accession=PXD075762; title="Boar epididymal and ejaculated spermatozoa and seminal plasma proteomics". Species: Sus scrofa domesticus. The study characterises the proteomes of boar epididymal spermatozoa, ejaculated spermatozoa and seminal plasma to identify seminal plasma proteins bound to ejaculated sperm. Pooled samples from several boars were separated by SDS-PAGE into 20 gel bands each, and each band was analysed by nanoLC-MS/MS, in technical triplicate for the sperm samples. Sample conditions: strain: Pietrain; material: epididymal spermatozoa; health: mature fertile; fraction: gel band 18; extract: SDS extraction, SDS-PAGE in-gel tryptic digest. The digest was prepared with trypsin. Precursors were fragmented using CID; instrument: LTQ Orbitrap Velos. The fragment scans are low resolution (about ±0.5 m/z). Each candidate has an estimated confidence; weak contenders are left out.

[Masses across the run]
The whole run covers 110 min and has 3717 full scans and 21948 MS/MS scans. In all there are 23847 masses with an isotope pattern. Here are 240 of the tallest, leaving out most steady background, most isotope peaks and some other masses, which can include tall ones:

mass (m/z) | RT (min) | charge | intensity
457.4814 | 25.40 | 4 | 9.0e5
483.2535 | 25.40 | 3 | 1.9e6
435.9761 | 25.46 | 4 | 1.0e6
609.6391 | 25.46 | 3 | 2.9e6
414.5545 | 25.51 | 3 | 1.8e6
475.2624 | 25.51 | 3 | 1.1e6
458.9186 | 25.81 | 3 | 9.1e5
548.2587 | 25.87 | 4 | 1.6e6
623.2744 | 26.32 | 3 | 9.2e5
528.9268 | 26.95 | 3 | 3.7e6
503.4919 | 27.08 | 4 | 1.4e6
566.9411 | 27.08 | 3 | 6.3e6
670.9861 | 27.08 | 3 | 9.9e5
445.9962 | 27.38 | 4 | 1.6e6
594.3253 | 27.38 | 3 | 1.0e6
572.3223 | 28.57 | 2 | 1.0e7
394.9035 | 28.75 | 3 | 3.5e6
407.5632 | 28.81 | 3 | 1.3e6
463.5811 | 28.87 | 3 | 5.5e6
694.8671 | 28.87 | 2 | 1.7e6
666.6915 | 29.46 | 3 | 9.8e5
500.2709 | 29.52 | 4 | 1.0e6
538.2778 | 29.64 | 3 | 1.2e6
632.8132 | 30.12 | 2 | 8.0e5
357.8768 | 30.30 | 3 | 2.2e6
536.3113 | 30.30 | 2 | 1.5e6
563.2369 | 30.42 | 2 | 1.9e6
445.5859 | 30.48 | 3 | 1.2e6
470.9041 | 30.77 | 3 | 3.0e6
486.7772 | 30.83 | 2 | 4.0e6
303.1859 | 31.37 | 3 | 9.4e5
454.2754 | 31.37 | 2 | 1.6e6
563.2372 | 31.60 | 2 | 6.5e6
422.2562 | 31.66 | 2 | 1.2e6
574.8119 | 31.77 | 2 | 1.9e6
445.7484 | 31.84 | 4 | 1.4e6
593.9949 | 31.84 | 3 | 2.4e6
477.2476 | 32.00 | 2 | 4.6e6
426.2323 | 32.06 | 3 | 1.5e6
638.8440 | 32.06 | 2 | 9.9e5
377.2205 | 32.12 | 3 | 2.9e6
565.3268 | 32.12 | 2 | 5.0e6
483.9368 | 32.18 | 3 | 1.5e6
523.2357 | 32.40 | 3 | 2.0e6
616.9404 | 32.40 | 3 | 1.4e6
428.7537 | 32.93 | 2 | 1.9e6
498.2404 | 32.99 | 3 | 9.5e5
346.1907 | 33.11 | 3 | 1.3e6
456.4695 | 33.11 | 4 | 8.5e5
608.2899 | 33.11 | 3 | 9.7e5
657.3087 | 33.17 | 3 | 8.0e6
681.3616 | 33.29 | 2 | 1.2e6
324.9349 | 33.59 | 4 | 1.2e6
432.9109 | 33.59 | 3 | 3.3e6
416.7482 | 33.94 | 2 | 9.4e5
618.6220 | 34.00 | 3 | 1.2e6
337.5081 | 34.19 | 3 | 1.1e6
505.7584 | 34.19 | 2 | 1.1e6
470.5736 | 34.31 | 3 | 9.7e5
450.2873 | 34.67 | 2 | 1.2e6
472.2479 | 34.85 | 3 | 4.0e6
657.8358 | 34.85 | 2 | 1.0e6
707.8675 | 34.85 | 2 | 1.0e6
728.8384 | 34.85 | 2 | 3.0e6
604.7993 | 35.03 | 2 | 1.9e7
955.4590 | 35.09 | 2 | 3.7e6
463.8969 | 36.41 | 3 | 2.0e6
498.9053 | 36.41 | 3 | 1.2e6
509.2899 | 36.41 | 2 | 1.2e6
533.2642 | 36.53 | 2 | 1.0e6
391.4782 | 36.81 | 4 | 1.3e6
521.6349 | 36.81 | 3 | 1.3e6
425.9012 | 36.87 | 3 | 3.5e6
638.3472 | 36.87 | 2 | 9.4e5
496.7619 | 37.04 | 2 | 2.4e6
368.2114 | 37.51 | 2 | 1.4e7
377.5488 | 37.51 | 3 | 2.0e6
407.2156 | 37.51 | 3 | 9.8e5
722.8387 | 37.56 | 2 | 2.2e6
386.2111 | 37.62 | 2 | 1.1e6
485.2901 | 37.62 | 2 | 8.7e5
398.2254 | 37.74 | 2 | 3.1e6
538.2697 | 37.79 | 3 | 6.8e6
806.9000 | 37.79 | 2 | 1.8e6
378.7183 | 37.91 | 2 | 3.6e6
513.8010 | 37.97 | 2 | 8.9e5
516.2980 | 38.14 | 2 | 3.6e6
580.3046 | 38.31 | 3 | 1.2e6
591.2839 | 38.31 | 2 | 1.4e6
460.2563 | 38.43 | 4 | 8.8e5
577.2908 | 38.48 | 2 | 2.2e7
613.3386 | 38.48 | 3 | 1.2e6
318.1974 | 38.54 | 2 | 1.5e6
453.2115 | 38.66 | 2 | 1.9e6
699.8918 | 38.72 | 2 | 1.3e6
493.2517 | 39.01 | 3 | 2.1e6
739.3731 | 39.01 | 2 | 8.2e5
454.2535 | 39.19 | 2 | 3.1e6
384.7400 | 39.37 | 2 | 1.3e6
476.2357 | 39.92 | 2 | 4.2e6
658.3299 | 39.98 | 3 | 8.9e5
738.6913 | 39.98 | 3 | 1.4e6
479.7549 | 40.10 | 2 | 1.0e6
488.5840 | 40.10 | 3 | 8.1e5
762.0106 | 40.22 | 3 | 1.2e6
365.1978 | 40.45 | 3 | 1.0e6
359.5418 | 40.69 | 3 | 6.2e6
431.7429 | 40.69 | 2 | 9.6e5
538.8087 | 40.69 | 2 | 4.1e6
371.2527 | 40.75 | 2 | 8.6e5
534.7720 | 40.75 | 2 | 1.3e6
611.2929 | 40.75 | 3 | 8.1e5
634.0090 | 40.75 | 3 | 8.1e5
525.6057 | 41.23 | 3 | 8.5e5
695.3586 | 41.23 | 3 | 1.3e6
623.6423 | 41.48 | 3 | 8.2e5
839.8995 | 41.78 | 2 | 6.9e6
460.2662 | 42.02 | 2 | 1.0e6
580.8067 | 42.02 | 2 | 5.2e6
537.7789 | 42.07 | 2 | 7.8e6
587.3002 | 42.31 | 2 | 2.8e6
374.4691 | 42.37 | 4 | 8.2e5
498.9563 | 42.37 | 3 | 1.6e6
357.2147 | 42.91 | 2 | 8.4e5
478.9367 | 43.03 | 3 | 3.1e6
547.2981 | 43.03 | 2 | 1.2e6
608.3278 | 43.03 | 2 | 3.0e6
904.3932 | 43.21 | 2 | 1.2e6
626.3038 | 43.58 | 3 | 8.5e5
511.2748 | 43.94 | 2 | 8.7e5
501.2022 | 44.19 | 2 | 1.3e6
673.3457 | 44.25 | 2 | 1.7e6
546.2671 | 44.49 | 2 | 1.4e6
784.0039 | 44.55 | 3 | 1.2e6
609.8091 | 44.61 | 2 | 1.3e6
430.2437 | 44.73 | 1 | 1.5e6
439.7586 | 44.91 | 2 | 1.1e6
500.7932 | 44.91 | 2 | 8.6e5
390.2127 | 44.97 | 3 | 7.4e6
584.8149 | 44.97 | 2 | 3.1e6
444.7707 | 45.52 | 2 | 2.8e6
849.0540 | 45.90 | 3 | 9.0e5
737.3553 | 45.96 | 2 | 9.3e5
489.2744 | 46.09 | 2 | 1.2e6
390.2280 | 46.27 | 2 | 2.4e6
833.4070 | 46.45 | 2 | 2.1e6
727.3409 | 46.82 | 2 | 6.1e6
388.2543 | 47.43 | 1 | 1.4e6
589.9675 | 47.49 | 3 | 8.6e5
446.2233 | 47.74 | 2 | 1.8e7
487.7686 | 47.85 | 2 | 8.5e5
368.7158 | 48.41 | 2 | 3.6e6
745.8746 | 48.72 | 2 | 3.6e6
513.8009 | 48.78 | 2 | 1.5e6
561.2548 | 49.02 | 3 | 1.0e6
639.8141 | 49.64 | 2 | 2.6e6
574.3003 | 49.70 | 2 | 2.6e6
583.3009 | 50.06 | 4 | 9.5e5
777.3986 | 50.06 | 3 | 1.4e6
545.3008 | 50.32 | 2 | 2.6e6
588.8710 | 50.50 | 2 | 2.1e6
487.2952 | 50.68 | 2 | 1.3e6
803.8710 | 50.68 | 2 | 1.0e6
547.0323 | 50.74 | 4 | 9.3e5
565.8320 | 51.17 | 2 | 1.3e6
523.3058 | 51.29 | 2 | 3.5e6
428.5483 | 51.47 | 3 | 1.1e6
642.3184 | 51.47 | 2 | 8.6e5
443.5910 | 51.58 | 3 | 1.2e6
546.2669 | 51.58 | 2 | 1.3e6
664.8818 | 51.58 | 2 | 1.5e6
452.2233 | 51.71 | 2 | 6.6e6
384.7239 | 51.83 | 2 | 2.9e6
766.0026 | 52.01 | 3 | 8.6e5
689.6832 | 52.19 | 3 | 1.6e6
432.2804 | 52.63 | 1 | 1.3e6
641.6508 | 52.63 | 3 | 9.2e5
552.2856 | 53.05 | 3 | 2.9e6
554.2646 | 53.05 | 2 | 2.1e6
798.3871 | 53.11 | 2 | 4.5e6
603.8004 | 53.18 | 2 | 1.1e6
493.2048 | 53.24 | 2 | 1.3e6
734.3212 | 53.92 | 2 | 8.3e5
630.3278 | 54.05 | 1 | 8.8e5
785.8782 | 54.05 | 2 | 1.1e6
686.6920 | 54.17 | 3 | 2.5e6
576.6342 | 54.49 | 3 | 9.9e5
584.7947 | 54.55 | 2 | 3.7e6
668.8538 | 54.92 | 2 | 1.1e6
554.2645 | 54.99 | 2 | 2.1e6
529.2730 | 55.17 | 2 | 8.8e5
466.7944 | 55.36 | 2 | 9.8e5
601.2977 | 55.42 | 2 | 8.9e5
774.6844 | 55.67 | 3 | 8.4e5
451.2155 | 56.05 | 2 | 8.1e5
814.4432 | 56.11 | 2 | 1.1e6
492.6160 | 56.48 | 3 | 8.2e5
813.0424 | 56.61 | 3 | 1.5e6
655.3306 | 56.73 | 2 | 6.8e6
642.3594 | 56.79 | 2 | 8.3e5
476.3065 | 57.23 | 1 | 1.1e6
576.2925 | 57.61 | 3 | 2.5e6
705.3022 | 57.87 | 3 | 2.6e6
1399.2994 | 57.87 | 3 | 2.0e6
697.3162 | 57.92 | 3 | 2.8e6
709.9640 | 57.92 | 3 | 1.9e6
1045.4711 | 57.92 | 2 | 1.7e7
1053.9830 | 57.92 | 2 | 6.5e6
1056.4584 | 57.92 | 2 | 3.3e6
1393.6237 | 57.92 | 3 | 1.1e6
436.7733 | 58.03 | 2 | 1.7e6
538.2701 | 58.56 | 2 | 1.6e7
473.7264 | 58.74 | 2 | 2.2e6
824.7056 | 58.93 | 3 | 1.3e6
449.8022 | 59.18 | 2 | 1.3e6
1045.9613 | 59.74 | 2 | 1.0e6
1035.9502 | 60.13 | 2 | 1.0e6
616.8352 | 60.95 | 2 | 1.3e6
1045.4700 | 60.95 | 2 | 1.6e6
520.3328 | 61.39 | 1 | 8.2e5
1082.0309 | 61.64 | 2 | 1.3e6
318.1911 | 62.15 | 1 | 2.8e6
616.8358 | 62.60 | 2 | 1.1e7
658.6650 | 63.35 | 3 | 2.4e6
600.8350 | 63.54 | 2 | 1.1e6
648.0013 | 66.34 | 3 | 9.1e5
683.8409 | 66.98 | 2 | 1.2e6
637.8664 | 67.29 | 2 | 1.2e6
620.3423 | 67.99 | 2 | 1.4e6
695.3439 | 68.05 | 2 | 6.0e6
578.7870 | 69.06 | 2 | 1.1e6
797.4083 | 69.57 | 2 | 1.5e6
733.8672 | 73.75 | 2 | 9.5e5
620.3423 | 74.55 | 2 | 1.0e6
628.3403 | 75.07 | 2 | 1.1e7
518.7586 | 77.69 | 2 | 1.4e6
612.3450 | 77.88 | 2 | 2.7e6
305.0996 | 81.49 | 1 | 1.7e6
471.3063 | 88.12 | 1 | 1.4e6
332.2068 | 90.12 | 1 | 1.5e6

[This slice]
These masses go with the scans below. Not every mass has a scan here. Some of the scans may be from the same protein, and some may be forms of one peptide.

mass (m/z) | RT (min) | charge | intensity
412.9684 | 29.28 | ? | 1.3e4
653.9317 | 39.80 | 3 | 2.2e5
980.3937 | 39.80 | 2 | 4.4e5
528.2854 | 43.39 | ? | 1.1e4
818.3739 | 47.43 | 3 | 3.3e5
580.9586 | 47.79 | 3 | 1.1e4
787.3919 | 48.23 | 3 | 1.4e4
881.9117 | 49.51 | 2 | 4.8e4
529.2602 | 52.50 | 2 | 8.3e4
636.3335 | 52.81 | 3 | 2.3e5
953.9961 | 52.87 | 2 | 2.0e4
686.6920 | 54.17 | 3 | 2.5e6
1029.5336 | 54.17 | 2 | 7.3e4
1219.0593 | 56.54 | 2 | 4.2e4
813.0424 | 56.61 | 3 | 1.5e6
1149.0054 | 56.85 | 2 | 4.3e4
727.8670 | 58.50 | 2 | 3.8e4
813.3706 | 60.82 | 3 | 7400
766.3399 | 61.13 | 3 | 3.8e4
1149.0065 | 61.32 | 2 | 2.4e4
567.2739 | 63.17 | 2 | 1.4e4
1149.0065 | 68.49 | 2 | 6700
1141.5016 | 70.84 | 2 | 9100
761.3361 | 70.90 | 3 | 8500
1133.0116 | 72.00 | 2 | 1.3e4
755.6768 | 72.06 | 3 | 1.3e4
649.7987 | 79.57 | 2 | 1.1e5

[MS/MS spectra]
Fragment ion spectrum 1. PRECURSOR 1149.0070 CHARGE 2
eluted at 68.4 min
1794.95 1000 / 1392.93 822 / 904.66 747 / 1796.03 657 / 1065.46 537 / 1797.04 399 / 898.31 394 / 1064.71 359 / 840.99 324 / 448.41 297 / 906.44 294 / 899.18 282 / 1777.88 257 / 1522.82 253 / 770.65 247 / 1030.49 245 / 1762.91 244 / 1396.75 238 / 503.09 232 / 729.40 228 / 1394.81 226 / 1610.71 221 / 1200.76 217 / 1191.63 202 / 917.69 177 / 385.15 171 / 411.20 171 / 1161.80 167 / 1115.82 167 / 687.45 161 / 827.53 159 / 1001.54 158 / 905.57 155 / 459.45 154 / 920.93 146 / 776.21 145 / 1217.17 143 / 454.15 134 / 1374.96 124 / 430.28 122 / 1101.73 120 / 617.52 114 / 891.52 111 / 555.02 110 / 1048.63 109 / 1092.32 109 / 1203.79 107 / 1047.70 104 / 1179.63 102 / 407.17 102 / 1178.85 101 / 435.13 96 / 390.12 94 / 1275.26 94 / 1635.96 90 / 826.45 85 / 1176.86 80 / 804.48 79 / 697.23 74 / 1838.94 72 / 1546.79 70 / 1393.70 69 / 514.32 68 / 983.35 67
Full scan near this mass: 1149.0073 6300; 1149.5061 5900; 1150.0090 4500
Annotated peaks: b(7) = 687.45; y(12)^2+ = 697.23; y(15)^2+ = 898.31; y(8) = 904.66; y(9)-NH3 = 1047.70; y(9) = 1064.71; b(10)-H2O = 1101.73; y(10) = 1178.85; y(12) = 1392.93; y(13) = 1610.71; b(14) = 1635.96; y(15)-NH3 = 1777.88; y(15) = 1794.95; y(15) isotope = 1796.03
Sequence: GMGAWPSW(diox)TLNC(cam)QNSDTLAR 40%
Source protein: Lysozyme like 4 (LYZL4, A0A8D1GZ77), if the peptide is right

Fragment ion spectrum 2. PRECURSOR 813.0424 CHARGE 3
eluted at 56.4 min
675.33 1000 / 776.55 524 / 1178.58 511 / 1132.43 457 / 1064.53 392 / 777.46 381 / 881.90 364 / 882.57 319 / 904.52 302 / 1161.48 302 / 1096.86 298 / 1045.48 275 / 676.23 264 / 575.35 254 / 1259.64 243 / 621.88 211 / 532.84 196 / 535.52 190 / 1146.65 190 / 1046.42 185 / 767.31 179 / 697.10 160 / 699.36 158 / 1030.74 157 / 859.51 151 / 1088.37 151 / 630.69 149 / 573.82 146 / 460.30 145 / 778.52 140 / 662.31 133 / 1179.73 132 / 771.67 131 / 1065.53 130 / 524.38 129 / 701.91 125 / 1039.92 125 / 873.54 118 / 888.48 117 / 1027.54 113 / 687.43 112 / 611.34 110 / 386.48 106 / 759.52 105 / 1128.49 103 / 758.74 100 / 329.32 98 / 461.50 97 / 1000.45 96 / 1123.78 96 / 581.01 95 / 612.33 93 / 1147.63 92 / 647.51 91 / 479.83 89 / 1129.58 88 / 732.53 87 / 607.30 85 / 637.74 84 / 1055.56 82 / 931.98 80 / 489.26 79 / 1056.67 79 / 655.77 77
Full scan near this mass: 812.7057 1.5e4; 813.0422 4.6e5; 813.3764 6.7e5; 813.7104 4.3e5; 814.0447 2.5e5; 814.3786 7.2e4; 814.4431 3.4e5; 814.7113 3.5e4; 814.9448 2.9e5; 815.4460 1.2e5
Annotated peaks: y(4) = 460.30; b(5) = 489.26; y(9)^2+ = 532.84; b(10)^2+ = 573.82; y(5) = 575.35; b(11)^2+ = 630.69; y(6) = 662.31; b(6) = 675.33; b(6) isotope = 676.23; b(12)^2+ = 687.43; y(12)^2+ = 697.10; b(13)^2+ = 767.31; y(7) = 776.55; b(8) = 859.51; y(15)^2+ = 881.90; b(15)^2+ = 888.48; y(8) = 904.52; b(16)^2+ = 931.98; b(9)-H2O = 1027.54; b(18)^2+ = 1039.92; b(9) = 1045.48; b(9) isotope = 1046.42; y(9) = 1064.53; y(9) isotope = 1065.53; b(19)^2+ = 1096.86; b(20)^2+ = 1132.43; b(10) = 1146.65; b(10) isotope = 1147.63; y(10) = 1178.58; y(10) isotope = 1179.73; b(11) = 1259.64
Sequence: RGM(ox)GAWPSWTLNC(cam)QNSDTLAR 99%
Source protein: Lysozyme like 4 (LYZL4, A0A8D1GZ77)

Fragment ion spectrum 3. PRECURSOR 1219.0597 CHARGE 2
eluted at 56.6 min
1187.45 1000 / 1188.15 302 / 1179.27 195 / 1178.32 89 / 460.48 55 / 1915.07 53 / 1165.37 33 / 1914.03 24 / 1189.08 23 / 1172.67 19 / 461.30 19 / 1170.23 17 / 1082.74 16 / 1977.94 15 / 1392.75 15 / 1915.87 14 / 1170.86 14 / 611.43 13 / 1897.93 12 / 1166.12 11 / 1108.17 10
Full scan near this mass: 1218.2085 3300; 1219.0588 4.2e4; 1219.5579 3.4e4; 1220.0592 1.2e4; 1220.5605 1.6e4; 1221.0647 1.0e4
Annotated peaks: y(4) = 460.48; y(10) = 1178.32; b(17) = 1977.94
Sequence: RGM(ox)GAWPSWTLNC(cam)QNSDTLAR 60%
Source protein: Lysozyme like 4 (LYZL4, A0A8D1GZ77), if the peptide is right

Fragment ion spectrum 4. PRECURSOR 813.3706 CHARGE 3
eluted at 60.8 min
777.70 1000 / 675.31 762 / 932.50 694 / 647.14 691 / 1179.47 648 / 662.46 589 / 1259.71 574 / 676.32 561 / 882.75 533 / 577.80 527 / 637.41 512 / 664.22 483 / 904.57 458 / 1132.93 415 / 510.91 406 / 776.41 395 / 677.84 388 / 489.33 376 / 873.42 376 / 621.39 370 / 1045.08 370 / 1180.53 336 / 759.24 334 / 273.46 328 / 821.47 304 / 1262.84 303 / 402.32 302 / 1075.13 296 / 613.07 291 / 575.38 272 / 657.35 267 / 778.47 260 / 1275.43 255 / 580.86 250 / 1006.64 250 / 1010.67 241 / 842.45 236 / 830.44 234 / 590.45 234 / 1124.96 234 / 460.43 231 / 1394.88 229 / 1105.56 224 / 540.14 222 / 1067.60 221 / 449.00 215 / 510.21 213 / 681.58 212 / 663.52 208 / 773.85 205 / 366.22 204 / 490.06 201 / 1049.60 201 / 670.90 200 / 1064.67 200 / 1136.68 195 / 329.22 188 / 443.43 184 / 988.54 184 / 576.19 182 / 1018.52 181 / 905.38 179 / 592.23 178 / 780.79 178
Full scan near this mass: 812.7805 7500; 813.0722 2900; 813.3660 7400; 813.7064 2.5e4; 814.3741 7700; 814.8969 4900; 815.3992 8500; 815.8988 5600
Relative to scan 2, the neutral mass is about 0.98 Da heavier. Recurring here: that scan's b(6), b(11), y(4), y(5), y(6), y(7), y(8) and y(9).
Annotated peaks: y(4) = 460.43; b(5) = 489.33; y(5) = 575.38; y(10)^2+ = 590.45; y(11)^2+ = 647.14; b(6)-H2O = 657.35; y(6) = 662.46; y(6) isotope = 663.52; b(6) = 675.31; y(7) = 776.41; b(8)-NH3 = 842.45; y(15)^2+ = 882.75; y(8) = 904.57; y(8) isotope = 905.38; b(16)^2+ = 932.50; y(9) = 1064.67; b(20)^2+ = 1132.93; y(10) = 1179.47; y(10) isotope = 1180.53; b(11) = 1259.71
Sequence: RGM(ox)GAWPSWTLN(deam)C(cam)QNSDTLAR 75%; or RGM(ox)GAWPSWTLNC(cam)Q(deam)NSDTLAR 10%; or RGMGAW(ox)PSWTLN(deam)C(cam)QNSDTLAR 10%
The site of the modification is ambiguous.
Source protein: Lysozyme like 4 (LYZL4, A0A8D1GZ77)

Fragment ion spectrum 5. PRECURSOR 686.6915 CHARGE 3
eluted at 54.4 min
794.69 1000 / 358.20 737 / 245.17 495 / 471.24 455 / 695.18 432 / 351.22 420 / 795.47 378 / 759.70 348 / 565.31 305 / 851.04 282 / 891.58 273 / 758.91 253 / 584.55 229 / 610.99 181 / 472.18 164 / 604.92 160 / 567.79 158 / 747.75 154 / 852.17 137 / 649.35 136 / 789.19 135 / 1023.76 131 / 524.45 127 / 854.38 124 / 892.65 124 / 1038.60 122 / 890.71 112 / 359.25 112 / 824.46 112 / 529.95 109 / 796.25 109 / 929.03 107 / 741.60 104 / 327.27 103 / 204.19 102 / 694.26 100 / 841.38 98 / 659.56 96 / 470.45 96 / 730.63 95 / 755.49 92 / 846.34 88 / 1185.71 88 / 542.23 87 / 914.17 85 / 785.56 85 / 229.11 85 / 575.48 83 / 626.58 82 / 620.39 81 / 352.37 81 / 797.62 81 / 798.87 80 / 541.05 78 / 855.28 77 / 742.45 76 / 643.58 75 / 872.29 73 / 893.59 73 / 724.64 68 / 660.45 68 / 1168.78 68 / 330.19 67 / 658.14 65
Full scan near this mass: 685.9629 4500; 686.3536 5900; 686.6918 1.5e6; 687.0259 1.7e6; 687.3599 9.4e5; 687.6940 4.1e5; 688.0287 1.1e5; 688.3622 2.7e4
Annotated peaks: y(2) = 204.19; b(2) = 229.11; a(3) = 330.19; y(3) = 351.22; y(3) isotope = 352.37; b(3) = 358.20; b(3) isotope = 359.25; b(4) = 471.24; b(4) isotope = 472.18; y(10)^2+ = 524.45; b(5) = 542.23; y(5) = 565.31; b(11)-H2O^2+ = 575.48; b(11)^2+ = 584.55; y(18)^3+ = 610.99; y(19)^3+ = 649.35; y(13)^2+ = 659.56; y(14)^2+ = 695.18; b(7) = 741.60; b(15)^2+ = 747.75; y(15)^2+ = 758.91; y(16)^2+ or y(8) = 794.69; y(17)^2+ = 851.04; b(17)^2+ = 854.38; y(9) = 891.58; y(9) isotope = 892.65
Sequence: (ac)-ADEIAKAQAARPGGDTIFGK 99%
Source protein: HIT domain-containing protein (A0A4X1ULA3)

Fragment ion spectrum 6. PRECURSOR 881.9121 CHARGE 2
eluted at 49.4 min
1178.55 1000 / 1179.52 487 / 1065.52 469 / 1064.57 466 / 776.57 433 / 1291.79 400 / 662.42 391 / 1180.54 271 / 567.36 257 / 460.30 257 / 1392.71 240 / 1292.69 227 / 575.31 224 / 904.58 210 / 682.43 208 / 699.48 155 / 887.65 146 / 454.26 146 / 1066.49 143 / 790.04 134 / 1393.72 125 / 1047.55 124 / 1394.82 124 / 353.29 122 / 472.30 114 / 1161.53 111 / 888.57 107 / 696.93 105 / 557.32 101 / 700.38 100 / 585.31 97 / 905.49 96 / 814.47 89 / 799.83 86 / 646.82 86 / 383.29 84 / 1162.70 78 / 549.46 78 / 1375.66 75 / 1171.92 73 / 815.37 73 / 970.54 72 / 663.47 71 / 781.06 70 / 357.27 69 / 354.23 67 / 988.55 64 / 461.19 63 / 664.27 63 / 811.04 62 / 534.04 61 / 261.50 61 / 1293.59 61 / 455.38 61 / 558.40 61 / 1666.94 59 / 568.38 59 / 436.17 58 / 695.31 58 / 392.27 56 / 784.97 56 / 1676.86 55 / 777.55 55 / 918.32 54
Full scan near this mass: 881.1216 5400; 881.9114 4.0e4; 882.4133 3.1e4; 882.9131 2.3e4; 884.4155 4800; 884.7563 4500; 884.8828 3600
Relative to scan 2, the neutral mass is about 674.30 Da lighter. Recurring here: that scan's y(4), y(5), y(6), y(7), y(8), y(9), y(10) and y(12)^2+. Shifted by that mass: that scan's b(10) to 472.30 (b(4) here), b(11) to 585.31 (b(5) here).
Annotated peaks: b(3)-H2O = 353.29; b(4)-H2O = 454.26; b(4)-H2O isotope = 455.38; y(4) = 460.30; y(4) isotope = 461.19; b(4) = 472.30; a(5) or y(5)-H2O = 557.32; b(5)-H2O = 567.36; b(5)-H2O isotope = 568.38; y(5) = 575.31; b(5) = 585.31; y(6) = 662.42; y(6) isotope = 663.47; b(6)-NH3 = 682.43; y(12)^2+ = 696.93; b(6) = 699.48; y(7) = 776.57; y(7) isotope = 777.55; y(13)-H2O^2+ = 781.06; y(13)^2+ = 790.04; y(8) = 904.58; y(8) isotope = 905.49; b(8)-NH3 = 970.54; y(9)-NH3 = 1047.55; y(9) = 1064.57; y(10)-NH3 = 1161.53; y(10)-NH3 isotope = 1162.70; y(10) = 1178.55; y(10) isotope = 1179.52; y(11) = 1291.79; y(11) isotope = 1292.69; y(12)-NH3 = 1375.66; y(12) = 1392.71; y(12) isotope = 1393.72
Sequence: PSWTLNC(cam)QNSDTLAR 99%
Source protein: Lysozyme like 4 (LYZL4, A0A8D1GZ77)

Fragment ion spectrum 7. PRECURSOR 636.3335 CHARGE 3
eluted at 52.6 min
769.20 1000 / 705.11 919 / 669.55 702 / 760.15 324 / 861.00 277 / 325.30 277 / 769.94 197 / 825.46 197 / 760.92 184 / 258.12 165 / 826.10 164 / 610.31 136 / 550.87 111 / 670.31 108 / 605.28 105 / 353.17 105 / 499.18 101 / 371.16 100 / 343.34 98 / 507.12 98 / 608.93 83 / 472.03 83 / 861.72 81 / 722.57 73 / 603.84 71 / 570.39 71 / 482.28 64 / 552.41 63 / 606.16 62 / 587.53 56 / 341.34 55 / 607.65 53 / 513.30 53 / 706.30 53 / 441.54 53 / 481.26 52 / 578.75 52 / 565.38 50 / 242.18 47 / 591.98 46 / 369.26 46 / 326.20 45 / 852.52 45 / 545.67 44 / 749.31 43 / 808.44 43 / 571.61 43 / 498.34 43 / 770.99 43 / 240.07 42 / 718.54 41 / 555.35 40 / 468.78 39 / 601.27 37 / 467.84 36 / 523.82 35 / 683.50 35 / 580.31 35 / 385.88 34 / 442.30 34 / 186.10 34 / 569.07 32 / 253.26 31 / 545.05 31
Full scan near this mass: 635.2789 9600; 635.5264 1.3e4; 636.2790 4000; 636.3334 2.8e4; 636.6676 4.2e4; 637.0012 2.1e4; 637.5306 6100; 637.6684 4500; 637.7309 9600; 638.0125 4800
Annotated peaks: b(3)-H2O = 240.07; y(2)-H2O = 242.18; b(3) = 258.12; b(4)-H2O = 353.17; b(4) = 371.16; b(5)-H2O = 481.26; b(5) = 499.18; y(16)^3+ = 550.87; b(6) = 570.39; y(11)^2+ = 605.28; b(7)-NH3 = 610.31; y(13)^2+ = 669.55; y(14)^2+ = 705.11; y(7) = 718.54; b(16)^2+ or y(15)-H2O^2+ = 760.15; y(15)^2+ = 769.20; y(16)^2+ = 825.46; y(17)^2+ = 861.00
Sequence: ADALQAGASQFETSAAKLK 90%
Source protein: Vesicle associated membrane protein 3 (VAMP3, A0A287BEC7)

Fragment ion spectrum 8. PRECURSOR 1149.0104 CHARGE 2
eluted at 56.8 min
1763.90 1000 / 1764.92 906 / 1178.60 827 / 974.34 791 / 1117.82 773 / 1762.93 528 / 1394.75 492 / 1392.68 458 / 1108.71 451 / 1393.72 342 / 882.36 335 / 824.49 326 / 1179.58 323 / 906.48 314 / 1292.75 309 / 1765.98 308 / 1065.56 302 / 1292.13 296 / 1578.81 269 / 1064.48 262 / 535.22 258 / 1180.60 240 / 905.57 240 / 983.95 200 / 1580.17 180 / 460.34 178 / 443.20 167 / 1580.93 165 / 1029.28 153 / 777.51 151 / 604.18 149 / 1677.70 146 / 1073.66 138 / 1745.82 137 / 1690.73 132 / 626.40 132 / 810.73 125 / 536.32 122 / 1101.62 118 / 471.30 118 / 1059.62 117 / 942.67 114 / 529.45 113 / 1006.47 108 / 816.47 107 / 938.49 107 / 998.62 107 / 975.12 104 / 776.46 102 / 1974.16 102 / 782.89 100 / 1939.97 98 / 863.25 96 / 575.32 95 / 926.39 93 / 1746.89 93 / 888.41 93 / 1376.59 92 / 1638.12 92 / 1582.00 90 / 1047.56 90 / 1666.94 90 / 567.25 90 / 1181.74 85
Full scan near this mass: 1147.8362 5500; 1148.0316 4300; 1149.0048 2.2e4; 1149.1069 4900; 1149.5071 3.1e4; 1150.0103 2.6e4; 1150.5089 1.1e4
Against scan 2, this peptide measures about 140.10 Da lighter. Shared peaks include that scan's y(4), y(5), y(7), y(9), y(10) and y(15)^2+. Shifted by that mass: scan 2's b(6) to 535.22 (b(5) here), b(9) to 905.57 (b(8) here), b(10) to 1006.47 (b(9) here).
Annotated peaks: y(4) = 460.34; b(5) = 535.22; b(5) isotope = 536.32; y(5) = 575.32; y(7) = 776.46; y(14)-H2O^2+ = 824.49; y(15)^2+ = 882.36; b(8)-NH3 = 888.41; b(8) = 905.57; b(9) = 1006.47; y(9) = 1064.48; b(10)-H2O = 1101.62; y(10) = 1178.60; y(10) isotope = 1179.58; b(12)-NH3 = 1376.59; y(12) = 1392.68; y(13) = 1578.81; y(15)-NH3 = 1745.82; y(15)-NH3 isotope = 1746.89; y(15) = 1762.93
Sequence: GM(ox)GAW(ox)PSWTLNC(cam)QNSDTLAR 55%
Source protein: Lysozyme like 4 (LYZL4, A0A8D1GZ77), if the peptide is right

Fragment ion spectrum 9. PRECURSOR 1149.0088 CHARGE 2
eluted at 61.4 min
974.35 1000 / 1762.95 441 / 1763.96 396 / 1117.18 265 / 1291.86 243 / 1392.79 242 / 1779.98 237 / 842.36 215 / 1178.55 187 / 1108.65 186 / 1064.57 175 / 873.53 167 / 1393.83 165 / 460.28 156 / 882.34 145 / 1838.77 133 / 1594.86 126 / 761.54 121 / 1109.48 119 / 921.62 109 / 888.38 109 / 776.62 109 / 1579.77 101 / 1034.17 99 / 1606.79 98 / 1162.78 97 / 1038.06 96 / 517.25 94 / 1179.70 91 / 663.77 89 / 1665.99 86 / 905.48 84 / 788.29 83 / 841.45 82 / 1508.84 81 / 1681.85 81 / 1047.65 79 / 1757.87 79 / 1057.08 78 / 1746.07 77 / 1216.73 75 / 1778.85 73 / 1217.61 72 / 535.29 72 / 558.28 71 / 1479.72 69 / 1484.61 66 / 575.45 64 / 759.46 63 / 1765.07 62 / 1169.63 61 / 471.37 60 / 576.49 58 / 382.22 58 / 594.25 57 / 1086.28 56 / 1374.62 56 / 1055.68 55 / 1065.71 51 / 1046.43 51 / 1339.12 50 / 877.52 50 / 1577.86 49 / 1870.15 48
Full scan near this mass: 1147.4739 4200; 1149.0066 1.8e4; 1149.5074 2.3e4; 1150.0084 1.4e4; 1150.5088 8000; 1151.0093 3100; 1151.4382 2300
Compared with scan 2, this peptide measures about 140.10 Da lighter. The peaks in common include that scan's y(4), y(5), y(7), y(9), y(10) and y(15)^2+. Moved by the same mass: that scan's b(6) to 535.29 (b(5) here), b(9) to 905.48 (b(8) here).
Annotated peaks: y(4) = 460.28; b(5)-H2O = 517.25; b(5) = 535.29; y(5)-NH3 = 558.28; y(5) = 575.45; y(7)-NH3 = 759.46; y(7) = 776.62; a(8) = 877.52; y(15)^2+ = 882.34; b(8) = 905.48; y(16)-H2O^2+ = 974.35; y(18)-H2O^2+ = 1038.06; y(9) = 1064.57; y(9) isotope = 1065.71; y(10) = 1178.55; y(10) isotope = 1179.70; b(11)-NH3 = 1216.73; b(11)-NH3 isotope = 1217.61; y(11) = 1291.86; y(12)-H2O = 1374.62; y(12) = 1392.79; y(14) = 1665.99; y(15)-NH3 = 1746.07; y(15) = 1762.95; y(15) isotope = 1763.96
Sequence: GM(ox)GAW(ox)PSWTLNC(cam)QNSDTLAR 65%
Source protein: Lysozyme like 4 (LYZL4, A0A8D1GZ77), if the peptide is right

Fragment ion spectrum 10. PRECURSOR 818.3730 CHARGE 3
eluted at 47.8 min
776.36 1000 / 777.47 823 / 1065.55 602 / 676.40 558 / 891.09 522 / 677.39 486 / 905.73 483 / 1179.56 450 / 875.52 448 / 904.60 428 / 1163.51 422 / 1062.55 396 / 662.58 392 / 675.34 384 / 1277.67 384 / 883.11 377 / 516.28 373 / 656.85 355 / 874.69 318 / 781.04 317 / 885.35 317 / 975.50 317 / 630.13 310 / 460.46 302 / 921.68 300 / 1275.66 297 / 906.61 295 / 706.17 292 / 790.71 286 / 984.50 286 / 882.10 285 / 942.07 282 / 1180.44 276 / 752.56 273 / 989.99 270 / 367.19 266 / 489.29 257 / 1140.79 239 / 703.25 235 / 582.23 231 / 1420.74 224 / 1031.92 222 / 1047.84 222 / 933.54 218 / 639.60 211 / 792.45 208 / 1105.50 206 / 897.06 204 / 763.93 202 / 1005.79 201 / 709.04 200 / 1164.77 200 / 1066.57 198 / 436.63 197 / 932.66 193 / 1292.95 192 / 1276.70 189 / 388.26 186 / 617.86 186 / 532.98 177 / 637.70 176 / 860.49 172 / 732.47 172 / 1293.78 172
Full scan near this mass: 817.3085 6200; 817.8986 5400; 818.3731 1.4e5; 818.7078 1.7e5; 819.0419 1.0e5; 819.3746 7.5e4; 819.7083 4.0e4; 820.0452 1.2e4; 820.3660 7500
Annotated peaks: y(4) = 460.46; b(5) = 489.29; y(9)^2+ = 532.98; b(10)^2+ = 582.23; y(6) = 662.58; b(6) = 675.34; y(7) = 776.36; b(8) = 875.52; y(8) = 904.60; b(11) = 1275.66; b(11) isotope = 1276.70
Sequence: RGM(ox)GAWP(ox)SWTLNC(cam)QNSDTLAR 30%; or RGM(ox)GAWPSW(ox)TLNC(cam)QNSDTLAR 20%; or RGM(ox)GAW(ox)PSWTLNC(cam)QNSDTLAR 15%
The site of the modification is ambiguous.
Source protein: Lysozyme like 4 (LYZL4, A0A8D1GZ77), if the peptide is right

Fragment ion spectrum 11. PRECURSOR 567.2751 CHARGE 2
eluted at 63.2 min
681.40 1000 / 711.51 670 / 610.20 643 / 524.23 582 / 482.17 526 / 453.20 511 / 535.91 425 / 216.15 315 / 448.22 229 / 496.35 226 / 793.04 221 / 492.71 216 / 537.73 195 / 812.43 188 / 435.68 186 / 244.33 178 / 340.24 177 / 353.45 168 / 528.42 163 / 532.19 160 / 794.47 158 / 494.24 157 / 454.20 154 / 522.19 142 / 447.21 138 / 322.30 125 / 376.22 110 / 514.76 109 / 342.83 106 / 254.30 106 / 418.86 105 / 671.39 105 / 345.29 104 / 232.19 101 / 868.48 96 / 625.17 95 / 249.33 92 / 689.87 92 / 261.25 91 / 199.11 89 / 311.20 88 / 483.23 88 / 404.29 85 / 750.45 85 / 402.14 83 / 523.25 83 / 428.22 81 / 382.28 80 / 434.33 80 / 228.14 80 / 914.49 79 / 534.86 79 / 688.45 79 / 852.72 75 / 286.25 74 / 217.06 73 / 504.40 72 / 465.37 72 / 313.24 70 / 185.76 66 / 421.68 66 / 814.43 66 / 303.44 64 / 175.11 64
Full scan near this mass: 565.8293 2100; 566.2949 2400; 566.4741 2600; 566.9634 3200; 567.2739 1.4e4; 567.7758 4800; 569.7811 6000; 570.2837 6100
Annotated peaks: y(1) = 175.11; y(2) = 322.30; b(3) = 340.24; y(7)^2+ = 447.21; b(4) = 453.20; b(4) isotope = 454.20; y(3)-NH3 = 465.37; y(3) = 482.17; y(3) isotope = 483.23; b(5) = 524.23; y(4) = 610.20; y(5) = 681.40; y(6) = 794.47; b(7) = 812.43
Sequence: (pyro)-QEVLAQC(cam)FR 99%
Source protein: RAN binding protein 17 (RANBP17, A0A4X1U598)

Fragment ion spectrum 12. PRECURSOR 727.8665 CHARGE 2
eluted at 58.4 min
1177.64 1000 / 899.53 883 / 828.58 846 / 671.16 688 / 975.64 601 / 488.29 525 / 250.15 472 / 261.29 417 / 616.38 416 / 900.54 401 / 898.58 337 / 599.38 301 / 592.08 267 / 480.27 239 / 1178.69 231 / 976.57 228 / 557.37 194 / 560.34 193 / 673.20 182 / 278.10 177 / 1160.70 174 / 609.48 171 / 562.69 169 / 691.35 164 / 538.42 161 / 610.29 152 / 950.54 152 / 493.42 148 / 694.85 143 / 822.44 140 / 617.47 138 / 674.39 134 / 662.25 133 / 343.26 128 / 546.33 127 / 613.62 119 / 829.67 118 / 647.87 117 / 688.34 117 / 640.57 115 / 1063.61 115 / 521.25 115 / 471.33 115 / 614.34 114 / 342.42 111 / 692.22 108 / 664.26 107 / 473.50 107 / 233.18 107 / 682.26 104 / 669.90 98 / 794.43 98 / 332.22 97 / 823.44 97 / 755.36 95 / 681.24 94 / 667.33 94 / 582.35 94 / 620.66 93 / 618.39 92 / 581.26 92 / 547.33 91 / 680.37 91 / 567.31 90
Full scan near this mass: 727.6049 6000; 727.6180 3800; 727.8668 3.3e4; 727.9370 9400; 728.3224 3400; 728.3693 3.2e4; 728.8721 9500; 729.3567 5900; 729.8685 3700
Annotated peaks: a(2) = 250.15; y(2) = 261.29; b(2) = 278.10; y(4)-NH3 = 471.33; b(4) = 480.27; y(4) = 488.29; y(5)-NH3 or a(5) = 599.38; y(5) = 616.38; y(5) isotope = 617.47; y(11)^2+ = 671.16; b(7)-NH3 = 822.44; b(7)-NH3 isotope = 823.44; y(7) = 828.58; y(7) isotope = 829.67; b(8)-NH3 = 950.54; y(8) = 975.64; y(8) isotope = 976.57; b(9)-H2O = 1063.61; y(10) = 1177.64; y(10) isotope = 1178.69
Sequence: NYN(deam)SFVLQNLNK 85%
Source protein: Calicin (CCIN, F1ST87)

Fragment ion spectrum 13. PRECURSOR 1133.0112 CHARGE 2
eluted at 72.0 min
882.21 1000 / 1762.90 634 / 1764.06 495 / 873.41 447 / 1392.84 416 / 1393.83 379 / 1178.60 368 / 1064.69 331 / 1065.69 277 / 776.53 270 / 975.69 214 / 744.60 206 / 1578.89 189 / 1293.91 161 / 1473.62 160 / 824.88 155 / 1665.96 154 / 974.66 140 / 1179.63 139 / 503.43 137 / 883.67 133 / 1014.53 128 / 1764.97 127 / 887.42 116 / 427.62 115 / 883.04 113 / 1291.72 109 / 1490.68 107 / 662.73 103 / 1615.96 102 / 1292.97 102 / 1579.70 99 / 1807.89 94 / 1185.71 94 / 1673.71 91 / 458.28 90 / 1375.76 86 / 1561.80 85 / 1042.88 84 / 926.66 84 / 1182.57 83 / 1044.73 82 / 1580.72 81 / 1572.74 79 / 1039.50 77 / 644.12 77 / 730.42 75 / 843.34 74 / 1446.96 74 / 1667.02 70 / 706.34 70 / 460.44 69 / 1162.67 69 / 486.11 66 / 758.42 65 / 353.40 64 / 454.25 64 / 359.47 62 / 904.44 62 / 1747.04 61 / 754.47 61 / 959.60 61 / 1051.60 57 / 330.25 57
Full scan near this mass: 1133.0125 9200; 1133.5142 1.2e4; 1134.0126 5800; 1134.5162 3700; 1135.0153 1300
Relative to scan 6, the neutral mass is about 502.20 Da heavier. The peaks in common include that scan's y(4), y(6), y(7), y(8), y(9), y(10), y(11) and y(12). Shifted by that mass: that scan's b(4) to 974.66 (b(9) here).
Annotated peaks: y(3) = 359.47; y(4) = 460.44; b(5) = 503.43; y(6) = 662.73; y(7)-H2O = 758.42; y(7) = 776.53; b(8) = 873.41; y(15)^2+ = 882.21; y(8) = 904.44; b(9) = 974.66; y(9) = 1064.69; y(9) isotope = 1065.69; y(10) = 1178.60; y(10) isotope = 1179.63; y(11) = 1291.72; y(12)-NH3 = 1375.76; y(12) = 1392.84; y(12) isotope = 1393.83; y(13)-NH3 = 1561.80; y(13) = 1578.89; y(13) isotope = 1579.70; y(14) = 1665.96; y(14) isotope = 1667.02; b(15)-NH3 = 1673.71; y(15) = 1762.90; y(15) isotope = 1764.06
Sequence: GMGAWPSWTLNC(cam)QNSDTLAR 99%
Source protein: Lysozyme like 4 (LYZL4, A0A8D1GZ77)

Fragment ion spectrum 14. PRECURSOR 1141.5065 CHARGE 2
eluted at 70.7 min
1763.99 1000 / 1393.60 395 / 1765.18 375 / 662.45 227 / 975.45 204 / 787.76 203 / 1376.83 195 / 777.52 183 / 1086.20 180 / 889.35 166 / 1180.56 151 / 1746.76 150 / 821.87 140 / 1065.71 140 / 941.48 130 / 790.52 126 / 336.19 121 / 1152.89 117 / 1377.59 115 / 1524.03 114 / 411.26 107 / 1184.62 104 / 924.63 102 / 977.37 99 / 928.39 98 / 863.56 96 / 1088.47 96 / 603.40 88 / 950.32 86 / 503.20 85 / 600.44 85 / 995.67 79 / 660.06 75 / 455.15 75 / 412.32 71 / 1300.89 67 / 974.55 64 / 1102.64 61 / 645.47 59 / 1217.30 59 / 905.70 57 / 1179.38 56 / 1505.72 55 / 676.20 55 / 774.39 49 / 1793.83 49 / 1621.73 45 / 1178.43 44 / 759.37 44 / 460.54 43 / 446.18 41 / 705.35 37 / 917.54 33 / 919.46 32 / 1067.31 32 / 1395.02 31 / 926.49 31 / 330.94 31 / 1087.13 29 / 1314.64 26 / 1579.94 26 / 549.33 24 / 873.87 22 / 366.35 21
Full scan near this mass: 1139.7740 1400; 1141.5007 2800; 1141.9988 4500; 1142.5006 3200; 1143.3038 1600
Compared with scan 6, the neutral mass is about 519.19 Da heavier. The peaks in common include that scan's y(4), y(6) and y(13)^2+.
Annotated peaks: y(4) = 460.54; y(6)-NH3 = 645.47; y(6) = 662.45; y(7)-H2O = 759.37; y(7) = 777.52; y(13)^2+ = 790.52; b(8) = 889.35; y(8) = 905.70; y(16)^2+ = 975.45; y(9) = 1065.71; y(12)-NH3 = 1376.83; y(12) = 1393.60; b(13) = 1505.72; y(13) = 1579.94; y(15)-NH3 = 1746.76; y(15) = 1763.99; y(15) isotope = 1765.18
Sequence: GM(ox)GAWPSWTLNC(cam)QN(deam)SDTLAR 95%
Source protein: Lysozyme like 4 (LYZL4, A0A8D1GZ77)

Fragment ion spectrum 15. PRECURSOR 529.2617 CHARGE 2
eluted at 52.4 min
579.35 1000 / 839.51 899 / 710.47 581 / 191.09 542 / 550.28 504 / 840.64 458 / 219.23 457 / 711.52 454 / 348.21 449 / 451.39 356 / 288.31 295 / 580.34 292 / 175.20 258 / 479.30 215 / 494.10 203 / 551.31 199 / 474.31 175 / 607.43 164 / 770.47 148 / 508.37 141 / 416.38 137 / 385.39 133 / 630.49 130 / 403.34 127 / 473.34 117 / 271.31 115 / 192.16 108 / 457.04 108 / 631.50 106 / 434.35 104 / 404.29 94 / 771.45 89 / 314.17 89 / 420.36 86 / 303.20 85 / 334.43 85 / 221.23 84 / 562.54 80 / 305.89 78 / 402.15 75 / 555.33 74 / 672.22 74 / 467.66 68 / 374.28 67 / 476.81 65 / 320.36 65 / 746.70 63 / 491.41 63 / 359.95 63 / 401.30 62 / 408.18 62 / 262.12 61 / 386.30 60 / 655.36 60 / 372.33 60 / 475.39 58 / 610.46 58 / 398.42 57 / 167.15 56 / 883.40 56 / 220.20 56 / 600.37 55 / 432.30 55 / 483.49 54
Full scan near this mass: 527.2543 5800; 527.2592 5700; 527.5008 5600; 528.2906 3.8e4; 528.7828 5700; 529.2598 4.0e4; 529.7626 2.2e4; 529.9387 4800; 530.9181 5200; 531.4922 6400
Annotated peaks: y(1) = 175.20; a(2) = 191.09; b(2) = 219.23; y(2)-NH3 = 271.31; y(2) = 288.31; a(3) = 320.36; b(3) = 348.21; y(7)^2+ = 420.36; y(3)-NH3 = 434.35; y(3) = 451.39; b(4) = 479.30; y(4)-NH3 = 491.41; y(8)^2+ = 494.10; y(4) = 508.37; b(5) = 550.28; b(5) isotope = 551.31; y(5) = 579.35; y(5) isotope = 580.34; b(6) = 607.43; y(6) = 710.47; b(7) = 770.47; b(7) isotope = 771.45; y(7) = 839.51; y(7) isotope = 840.64; b(8) = 883.40
Sequence: AFEMAGYIR 99%
Source protein: Profilin (LOC102159063, A0A4X1TIP0)

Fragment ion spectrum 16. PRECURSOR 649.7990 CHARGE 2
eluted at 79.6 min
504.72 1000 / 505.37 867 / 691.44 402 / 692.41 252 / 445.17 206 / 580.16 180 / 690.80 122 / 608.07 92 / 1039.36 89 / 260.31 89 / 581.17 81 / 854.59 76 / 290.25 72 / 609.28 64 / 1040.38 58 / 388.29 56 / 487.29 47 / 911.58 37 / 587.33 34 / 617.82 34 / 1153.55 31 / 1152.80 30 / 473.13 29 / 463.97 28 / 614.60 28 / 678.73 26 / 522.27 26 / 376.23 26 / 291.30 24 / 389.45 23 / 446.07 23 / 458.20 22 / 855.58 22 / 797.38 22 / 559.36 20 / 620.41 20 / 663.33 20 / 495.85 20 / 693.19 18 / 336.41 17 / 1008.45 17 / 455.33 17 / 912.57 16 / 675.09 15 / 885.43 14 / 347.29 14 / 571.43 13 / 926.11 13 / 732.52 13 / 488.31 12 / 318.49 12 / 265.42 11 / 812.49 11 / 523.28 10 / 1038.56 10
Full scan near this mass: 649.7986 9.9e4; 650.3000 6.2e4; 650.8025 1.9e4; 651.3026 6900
Annotated peaks: y(2) = 260.31; b(3) = 388.29; b(4) = 445.17; b(4) isotope = 446.07; y(4) = 487.29; y(4) isotope = 488.31; y(9)^2+ = 504.72; a(5) = 580.16; b(5) = 608.07; y(6) = 691.44; y(7) = 854.59; y(7) isotope = 855.58; y(8) = 911.58; y(8) isotope = 912.57; b(9) = 1039.36; b(9) isotope = 1040.38; b(10) = 1152.80
Sequence: C(pyrocam)FPGYGM(ox)NILK 75%
Source protein: Zona pellucida-binding protein 1 (ZPBP, Q29108), if the peptide is right

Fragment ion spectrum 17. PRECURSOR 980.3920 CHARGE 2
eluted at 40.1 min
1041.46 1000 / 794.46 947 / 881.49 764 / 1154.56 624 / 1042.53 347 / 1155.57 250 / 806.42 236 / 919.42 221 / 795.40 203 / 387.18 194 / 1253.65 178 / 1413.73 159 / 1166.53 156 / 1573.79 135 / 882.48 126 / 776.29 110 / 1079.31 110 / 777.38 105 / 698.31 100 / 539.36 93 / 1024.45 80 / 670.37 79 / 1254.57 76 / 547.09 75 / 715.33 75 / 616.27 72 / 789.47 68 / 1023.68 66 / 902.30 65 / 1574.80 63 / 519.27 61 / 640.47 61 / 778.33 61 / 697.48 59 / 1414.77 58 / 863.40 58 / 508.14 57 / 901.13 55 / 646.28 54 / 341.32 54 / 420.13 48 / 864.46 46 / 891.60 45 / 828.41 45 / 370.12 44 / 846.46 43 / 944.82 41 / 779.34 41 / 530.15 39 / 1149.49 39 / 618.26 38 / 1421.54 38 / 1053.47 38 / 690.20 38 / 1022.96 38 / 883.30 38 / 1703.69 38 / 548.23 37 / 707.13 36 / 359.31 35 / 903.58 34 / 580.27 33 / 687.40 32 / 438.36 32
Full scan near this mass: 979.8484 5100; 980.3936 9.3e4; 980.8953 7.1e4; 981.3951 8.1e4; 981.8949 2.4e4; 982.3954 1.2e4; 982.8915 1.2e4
Annotated peaks: b(3) = 387.18; a(4) = 519.27; y(4) = 539.36; y(5) = 640.47; b(5)-NH3 = 690.20; y(6) = 697.48; y(12)-H2O^2+ = 698.31; b(5) = 707.13; y(7) = 794.46; y(7) isotope = 795.40; b(6) = 806.42; y(8)-H2O = 863.40; y(8) = 881.49; y(8) isotope = 882.48; b(7) = 919.42; y(9)-NH3 = 1024.45; y(9) = 1041.46; y(9) isotope = 1042.53; b(8) = 1079.31; b(9)-NH3 = 1149.49; y(10) = 1154.56; y(10) isotope = 1155.57; b(9) = 1166.53; y(11) = 1253.65; y(11) isotope = 1254.57; y(12) = 1413.73; y(12) isotope = 1414.77; b(12) = 1421.54; y(13) = 1573.79; y(13) isotope = 1574.80
Sequence: C(cam)PEC(cam)C(cam)VIC(cam)SPGTYNSR 99%
Source protein: Zona pellucida-binding protein 1 (ZPBP, Q29108)

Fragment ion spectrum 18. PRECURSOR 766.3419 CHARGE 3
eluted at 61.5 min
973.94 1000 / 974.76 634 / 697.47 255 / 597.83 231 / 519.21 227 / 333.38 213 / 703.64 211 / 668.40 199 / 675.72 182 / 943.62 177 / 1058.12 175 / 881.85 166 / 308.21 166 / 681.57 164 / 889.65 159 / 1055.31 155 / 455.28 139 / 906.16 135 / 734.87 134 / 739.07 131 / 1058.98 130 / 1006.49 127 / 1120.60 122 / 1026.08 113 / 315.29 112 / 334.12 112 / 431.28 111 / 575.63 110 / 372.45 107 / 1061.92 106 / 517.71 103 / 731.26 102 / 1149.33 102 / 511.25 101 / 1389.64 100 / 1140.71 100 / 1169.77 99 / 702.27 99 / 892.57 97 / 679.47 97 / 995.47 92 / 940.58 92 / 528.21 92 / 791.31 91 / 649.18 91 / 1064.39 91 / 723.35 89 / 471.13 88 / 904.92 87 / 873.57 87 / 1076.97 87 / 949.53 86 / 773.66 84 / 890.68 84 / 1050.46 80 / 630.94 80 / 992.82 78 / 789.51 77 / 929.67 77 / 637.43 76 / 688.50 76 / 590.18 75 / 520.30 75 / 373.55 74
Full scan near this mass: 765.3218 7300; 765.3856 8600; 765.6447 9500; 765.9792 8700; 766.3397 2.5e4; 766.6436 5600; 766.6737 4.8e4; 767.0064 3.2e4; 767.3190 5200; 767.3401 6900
Annotated peaks: y(10)^2+ = 590.18; y(11)-H2O^2+ = 637.43; y(15)^2+ = 881.85; b(9) = 1006.49; b(19)^2+ = 1061.92; y(9) = 1064.39; y(19)^2+ = 1120.60
Sequence: GM(diox)GAWPSWTLNC(cam)QNSDTLAR 20%; or GMGAW(diox)PSWTLNC(cam)QNSDTLAR 15%
The site of the modification is ambiguous.
Source protein: Lysozyme like 4 (LYZL4, A0A8D1GZ77), if the peptide is right

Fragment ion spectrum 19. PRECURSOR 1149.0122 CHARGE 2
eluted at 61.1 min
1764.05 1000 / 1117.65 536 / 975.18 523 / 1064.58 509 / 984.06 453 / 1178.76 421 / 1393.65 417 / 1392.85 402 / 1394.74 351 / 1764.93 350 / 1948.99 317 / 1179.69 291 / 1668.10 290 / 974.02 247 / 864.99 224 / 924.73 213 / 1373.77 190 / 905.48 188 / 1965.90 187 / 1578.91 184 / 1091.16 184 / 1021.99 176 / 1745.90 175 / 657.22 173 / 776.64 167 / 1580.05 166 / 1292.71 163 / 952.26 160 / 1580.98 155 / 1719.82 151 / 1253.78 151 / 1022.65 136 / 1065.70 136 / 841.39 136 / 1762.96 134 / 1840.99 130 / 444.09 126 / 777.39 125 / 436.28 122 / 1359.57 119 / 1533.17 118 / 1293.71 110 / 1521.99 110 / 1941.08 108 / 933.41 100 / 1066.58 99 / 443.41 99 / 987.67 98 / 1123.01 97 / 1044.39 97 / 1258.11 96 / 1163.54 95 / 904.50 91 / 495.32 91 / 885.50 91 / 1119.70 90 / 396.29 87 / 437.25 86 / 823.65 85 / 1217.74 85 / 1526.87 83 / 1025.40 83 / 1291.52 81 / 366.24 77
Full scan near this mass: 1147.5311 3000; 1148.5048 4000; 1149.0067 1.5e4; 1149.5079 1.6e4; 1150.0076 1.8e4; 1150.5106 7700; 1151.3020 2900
Annotated peaks: y(4)-NH3 = 443.41; y(7) = 776.64; y(8) = 904.50; b(8) = 905.48; y(16)^2+ = 975.18; y(9) = 1064.58; y(9) isotope = 1065.70; b(10) = 1119.70; y(10) = 1178.76; y(10) isotope = 1179.69; y(12) = 1392.85; b(12) = 1393.65; b(12) isotope = 1394.74; y(13) = 1578.91; y(13) isotope = 1580.05; y(15)-NH3 = 1745.90; y(15) = 1762.96; y(16) = 1948.99
Sequence: GM(diox)GAWPSWTLNC(cam)QNSDTLAR 35%
Source protein: Lysozyme like 4 (LYZL4, A0A8D1GZ77), if the peptide is right

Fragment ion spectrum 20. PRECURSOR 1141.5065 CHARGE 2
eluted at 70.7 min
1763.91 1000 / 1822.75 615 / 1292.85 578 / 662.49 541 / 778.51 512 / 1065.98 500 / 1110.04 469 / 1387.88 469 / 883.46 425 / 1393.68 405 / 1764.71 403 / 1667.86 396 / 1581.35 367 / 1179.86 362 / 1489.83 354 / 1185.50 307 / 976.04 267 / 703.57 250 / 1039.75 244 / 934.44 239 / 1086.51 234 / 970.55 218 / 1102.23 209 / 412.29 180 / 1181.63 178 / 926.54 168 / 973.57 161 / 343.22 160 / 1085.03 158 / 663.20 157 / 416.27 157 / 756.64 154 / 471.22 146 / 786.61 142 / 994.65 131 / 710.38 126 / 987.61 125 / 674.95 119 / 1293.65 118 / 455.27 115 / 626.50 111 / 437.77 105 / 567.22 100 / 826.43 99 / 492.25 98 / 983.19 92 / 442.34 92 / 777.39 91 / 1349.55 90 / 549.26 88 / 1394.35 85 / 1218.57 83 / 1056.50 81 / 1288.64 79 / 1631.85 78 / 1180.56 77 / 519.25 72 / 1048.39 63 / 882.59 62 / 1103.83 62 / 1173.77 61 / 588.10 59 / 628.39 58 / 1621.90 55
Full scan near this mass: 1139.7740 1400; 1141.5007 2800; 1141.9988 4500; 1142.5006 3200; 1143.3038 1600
Annotated peaks: y(4)-H2O = 442.34; b(5) = 519.25; y(6) = 662.49; b(7) = 703.57; y(7) = 777.39; y(15)^2+ = 882.59; y(18)^2+ = 1039.75; y(9)-NH3 = 1048.39; b(10) = 1103.83; y(10) = 1179.86; y(11) = 1292.85; y(11) isotope = 1293.65; y(12) = 1393.68; y(15) = 1763.91; b(16) = 1822.75
Sequence: GM(ox)GAWPSWTLNC(cam)QN(deam)SDTLAR 35%; or GM(ox)GAWPSWTLN(deam)C(cam)QNSDTLAR 35%; or GMGAW(ox)PSWTLNC(cam)QN(deam)SDTLAR 10%; or GM(ox)GAWPSWTLNC(cam)Q(deam)NSDTLAR 5%
The site of the modification is ambiguous.
Source protein: Lysozyme like 4 (LYZL4, A0A8D1GZ77), if the peptide is right

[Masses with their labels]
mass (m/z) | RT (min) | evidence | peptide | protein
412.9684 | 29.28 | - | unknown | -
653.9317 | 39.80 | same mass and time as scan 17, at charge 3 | C(cam)PEC(cam)C(cam)VIC(cam)SPGTYNSR | ZPBP
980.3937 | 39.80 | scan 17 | C(cam)PEC(cam)C(cam)VIC(cam)SPGTYNSR | ZPBP
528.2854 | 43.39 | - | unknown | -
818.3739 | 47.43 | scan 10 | RGM(ox)GAWP(ox)SWTLNC(cam)QNSDTLAR (only a guess) | LYZL4, if the peptide is right
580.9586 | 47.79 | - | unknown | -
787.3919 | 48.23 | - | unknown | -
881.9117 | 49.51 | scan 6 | PSWTLNC(cam)QNSDTLAR | LYZL4
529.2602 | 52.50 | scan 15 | AFEMAGYIR | Profilin (A0A4X1TIP0)
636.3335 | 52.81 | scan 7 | ADALQAGASQFETSAAKLK | VAMP3
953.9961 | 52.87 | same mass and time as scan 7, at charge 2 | ADALQAGASQFETSAAKLK | VAMP3
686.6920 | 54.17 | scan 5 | (ac)-ADEIAKAQAARPGGDTIFGK | HIT domain-containing protein (A0A4X1ULA3)
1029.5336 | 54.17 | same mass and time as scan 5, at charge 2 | (ac)-ADEIAKAQAARPGGDTIFGK | HIT domain-containing protein (A0A4X1ULA3)
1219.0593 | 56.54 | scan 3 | RGM(ox)GAWPSWTLNC(cam)QNSDTLAR (uncertain) | LYZL4, if the peptide is right
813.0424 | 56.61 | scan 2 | RGM(ox)GAWPSWTLNC(cam)QNSDTLAR | LYZL4
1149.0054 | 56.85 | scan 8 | GM(ox)GAW(ox)PSWTLNC(cam)QNSDTLAR (uncertain) | LYZL4, if the peptide is right
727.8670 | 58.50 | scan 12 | NYN(deam)SFVLQNLNK | CCIN
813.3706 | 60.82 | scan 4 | RGM(ox)GAWPSWTLN(deam)C(cam)QNSDTLAR (site uncertain) | LYZL4
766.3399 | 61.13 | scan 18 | GM(diox)GAWPSWTLNC(cam)QNSDTLAR (only a guess) | LYZL4, if the peptide is right
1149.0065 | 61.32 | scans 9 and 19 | GM(ox)GAW(ox)PSWTLNC(cam)QNSDTLAR (uncertain) | LYZL4, if the peptide is right
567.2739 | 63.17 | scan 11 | (pyro)-QEVLAQC(cam)FR | RANBP17
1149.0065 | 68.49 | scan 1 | GMGAWPSW(diox)TLNC(cam)QNSDTLAR (only a guess) | LYZL4, if the peptide is right
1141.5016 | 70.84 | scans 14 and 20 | GM(ox)GAWPSWTLNC(cam)QN(deam)SDTLAR | LYZL4
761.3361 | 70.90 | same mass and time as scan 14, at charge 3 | GM(ox)GAWPSWTLNC(cam)QN(deam)SDTLAR | LYZL4
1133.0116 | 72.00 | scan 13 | GMGAWPSWTLNC(cam)QNSDTLAR | LYZL4
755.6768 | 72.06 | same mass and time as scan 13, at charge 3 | GMGAWPSWTLNC(cam)QNSDTLAR | LYZL4
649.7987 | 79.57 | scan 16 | C(pyrocam)FPGYGM(ox)NILK (uncertain) | ZPBP, if the peptide is right

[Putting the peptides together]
- Scans 2, 4, 6, 13 and 14: 3 peptides of Lysozyme like 4 (LYZL4, A0A8D1GZ77). These scans cover residues 118-138 of its 145 residues. Scans 1, 3, 8, 9, 10, 18, 19 and 20 may belong here too.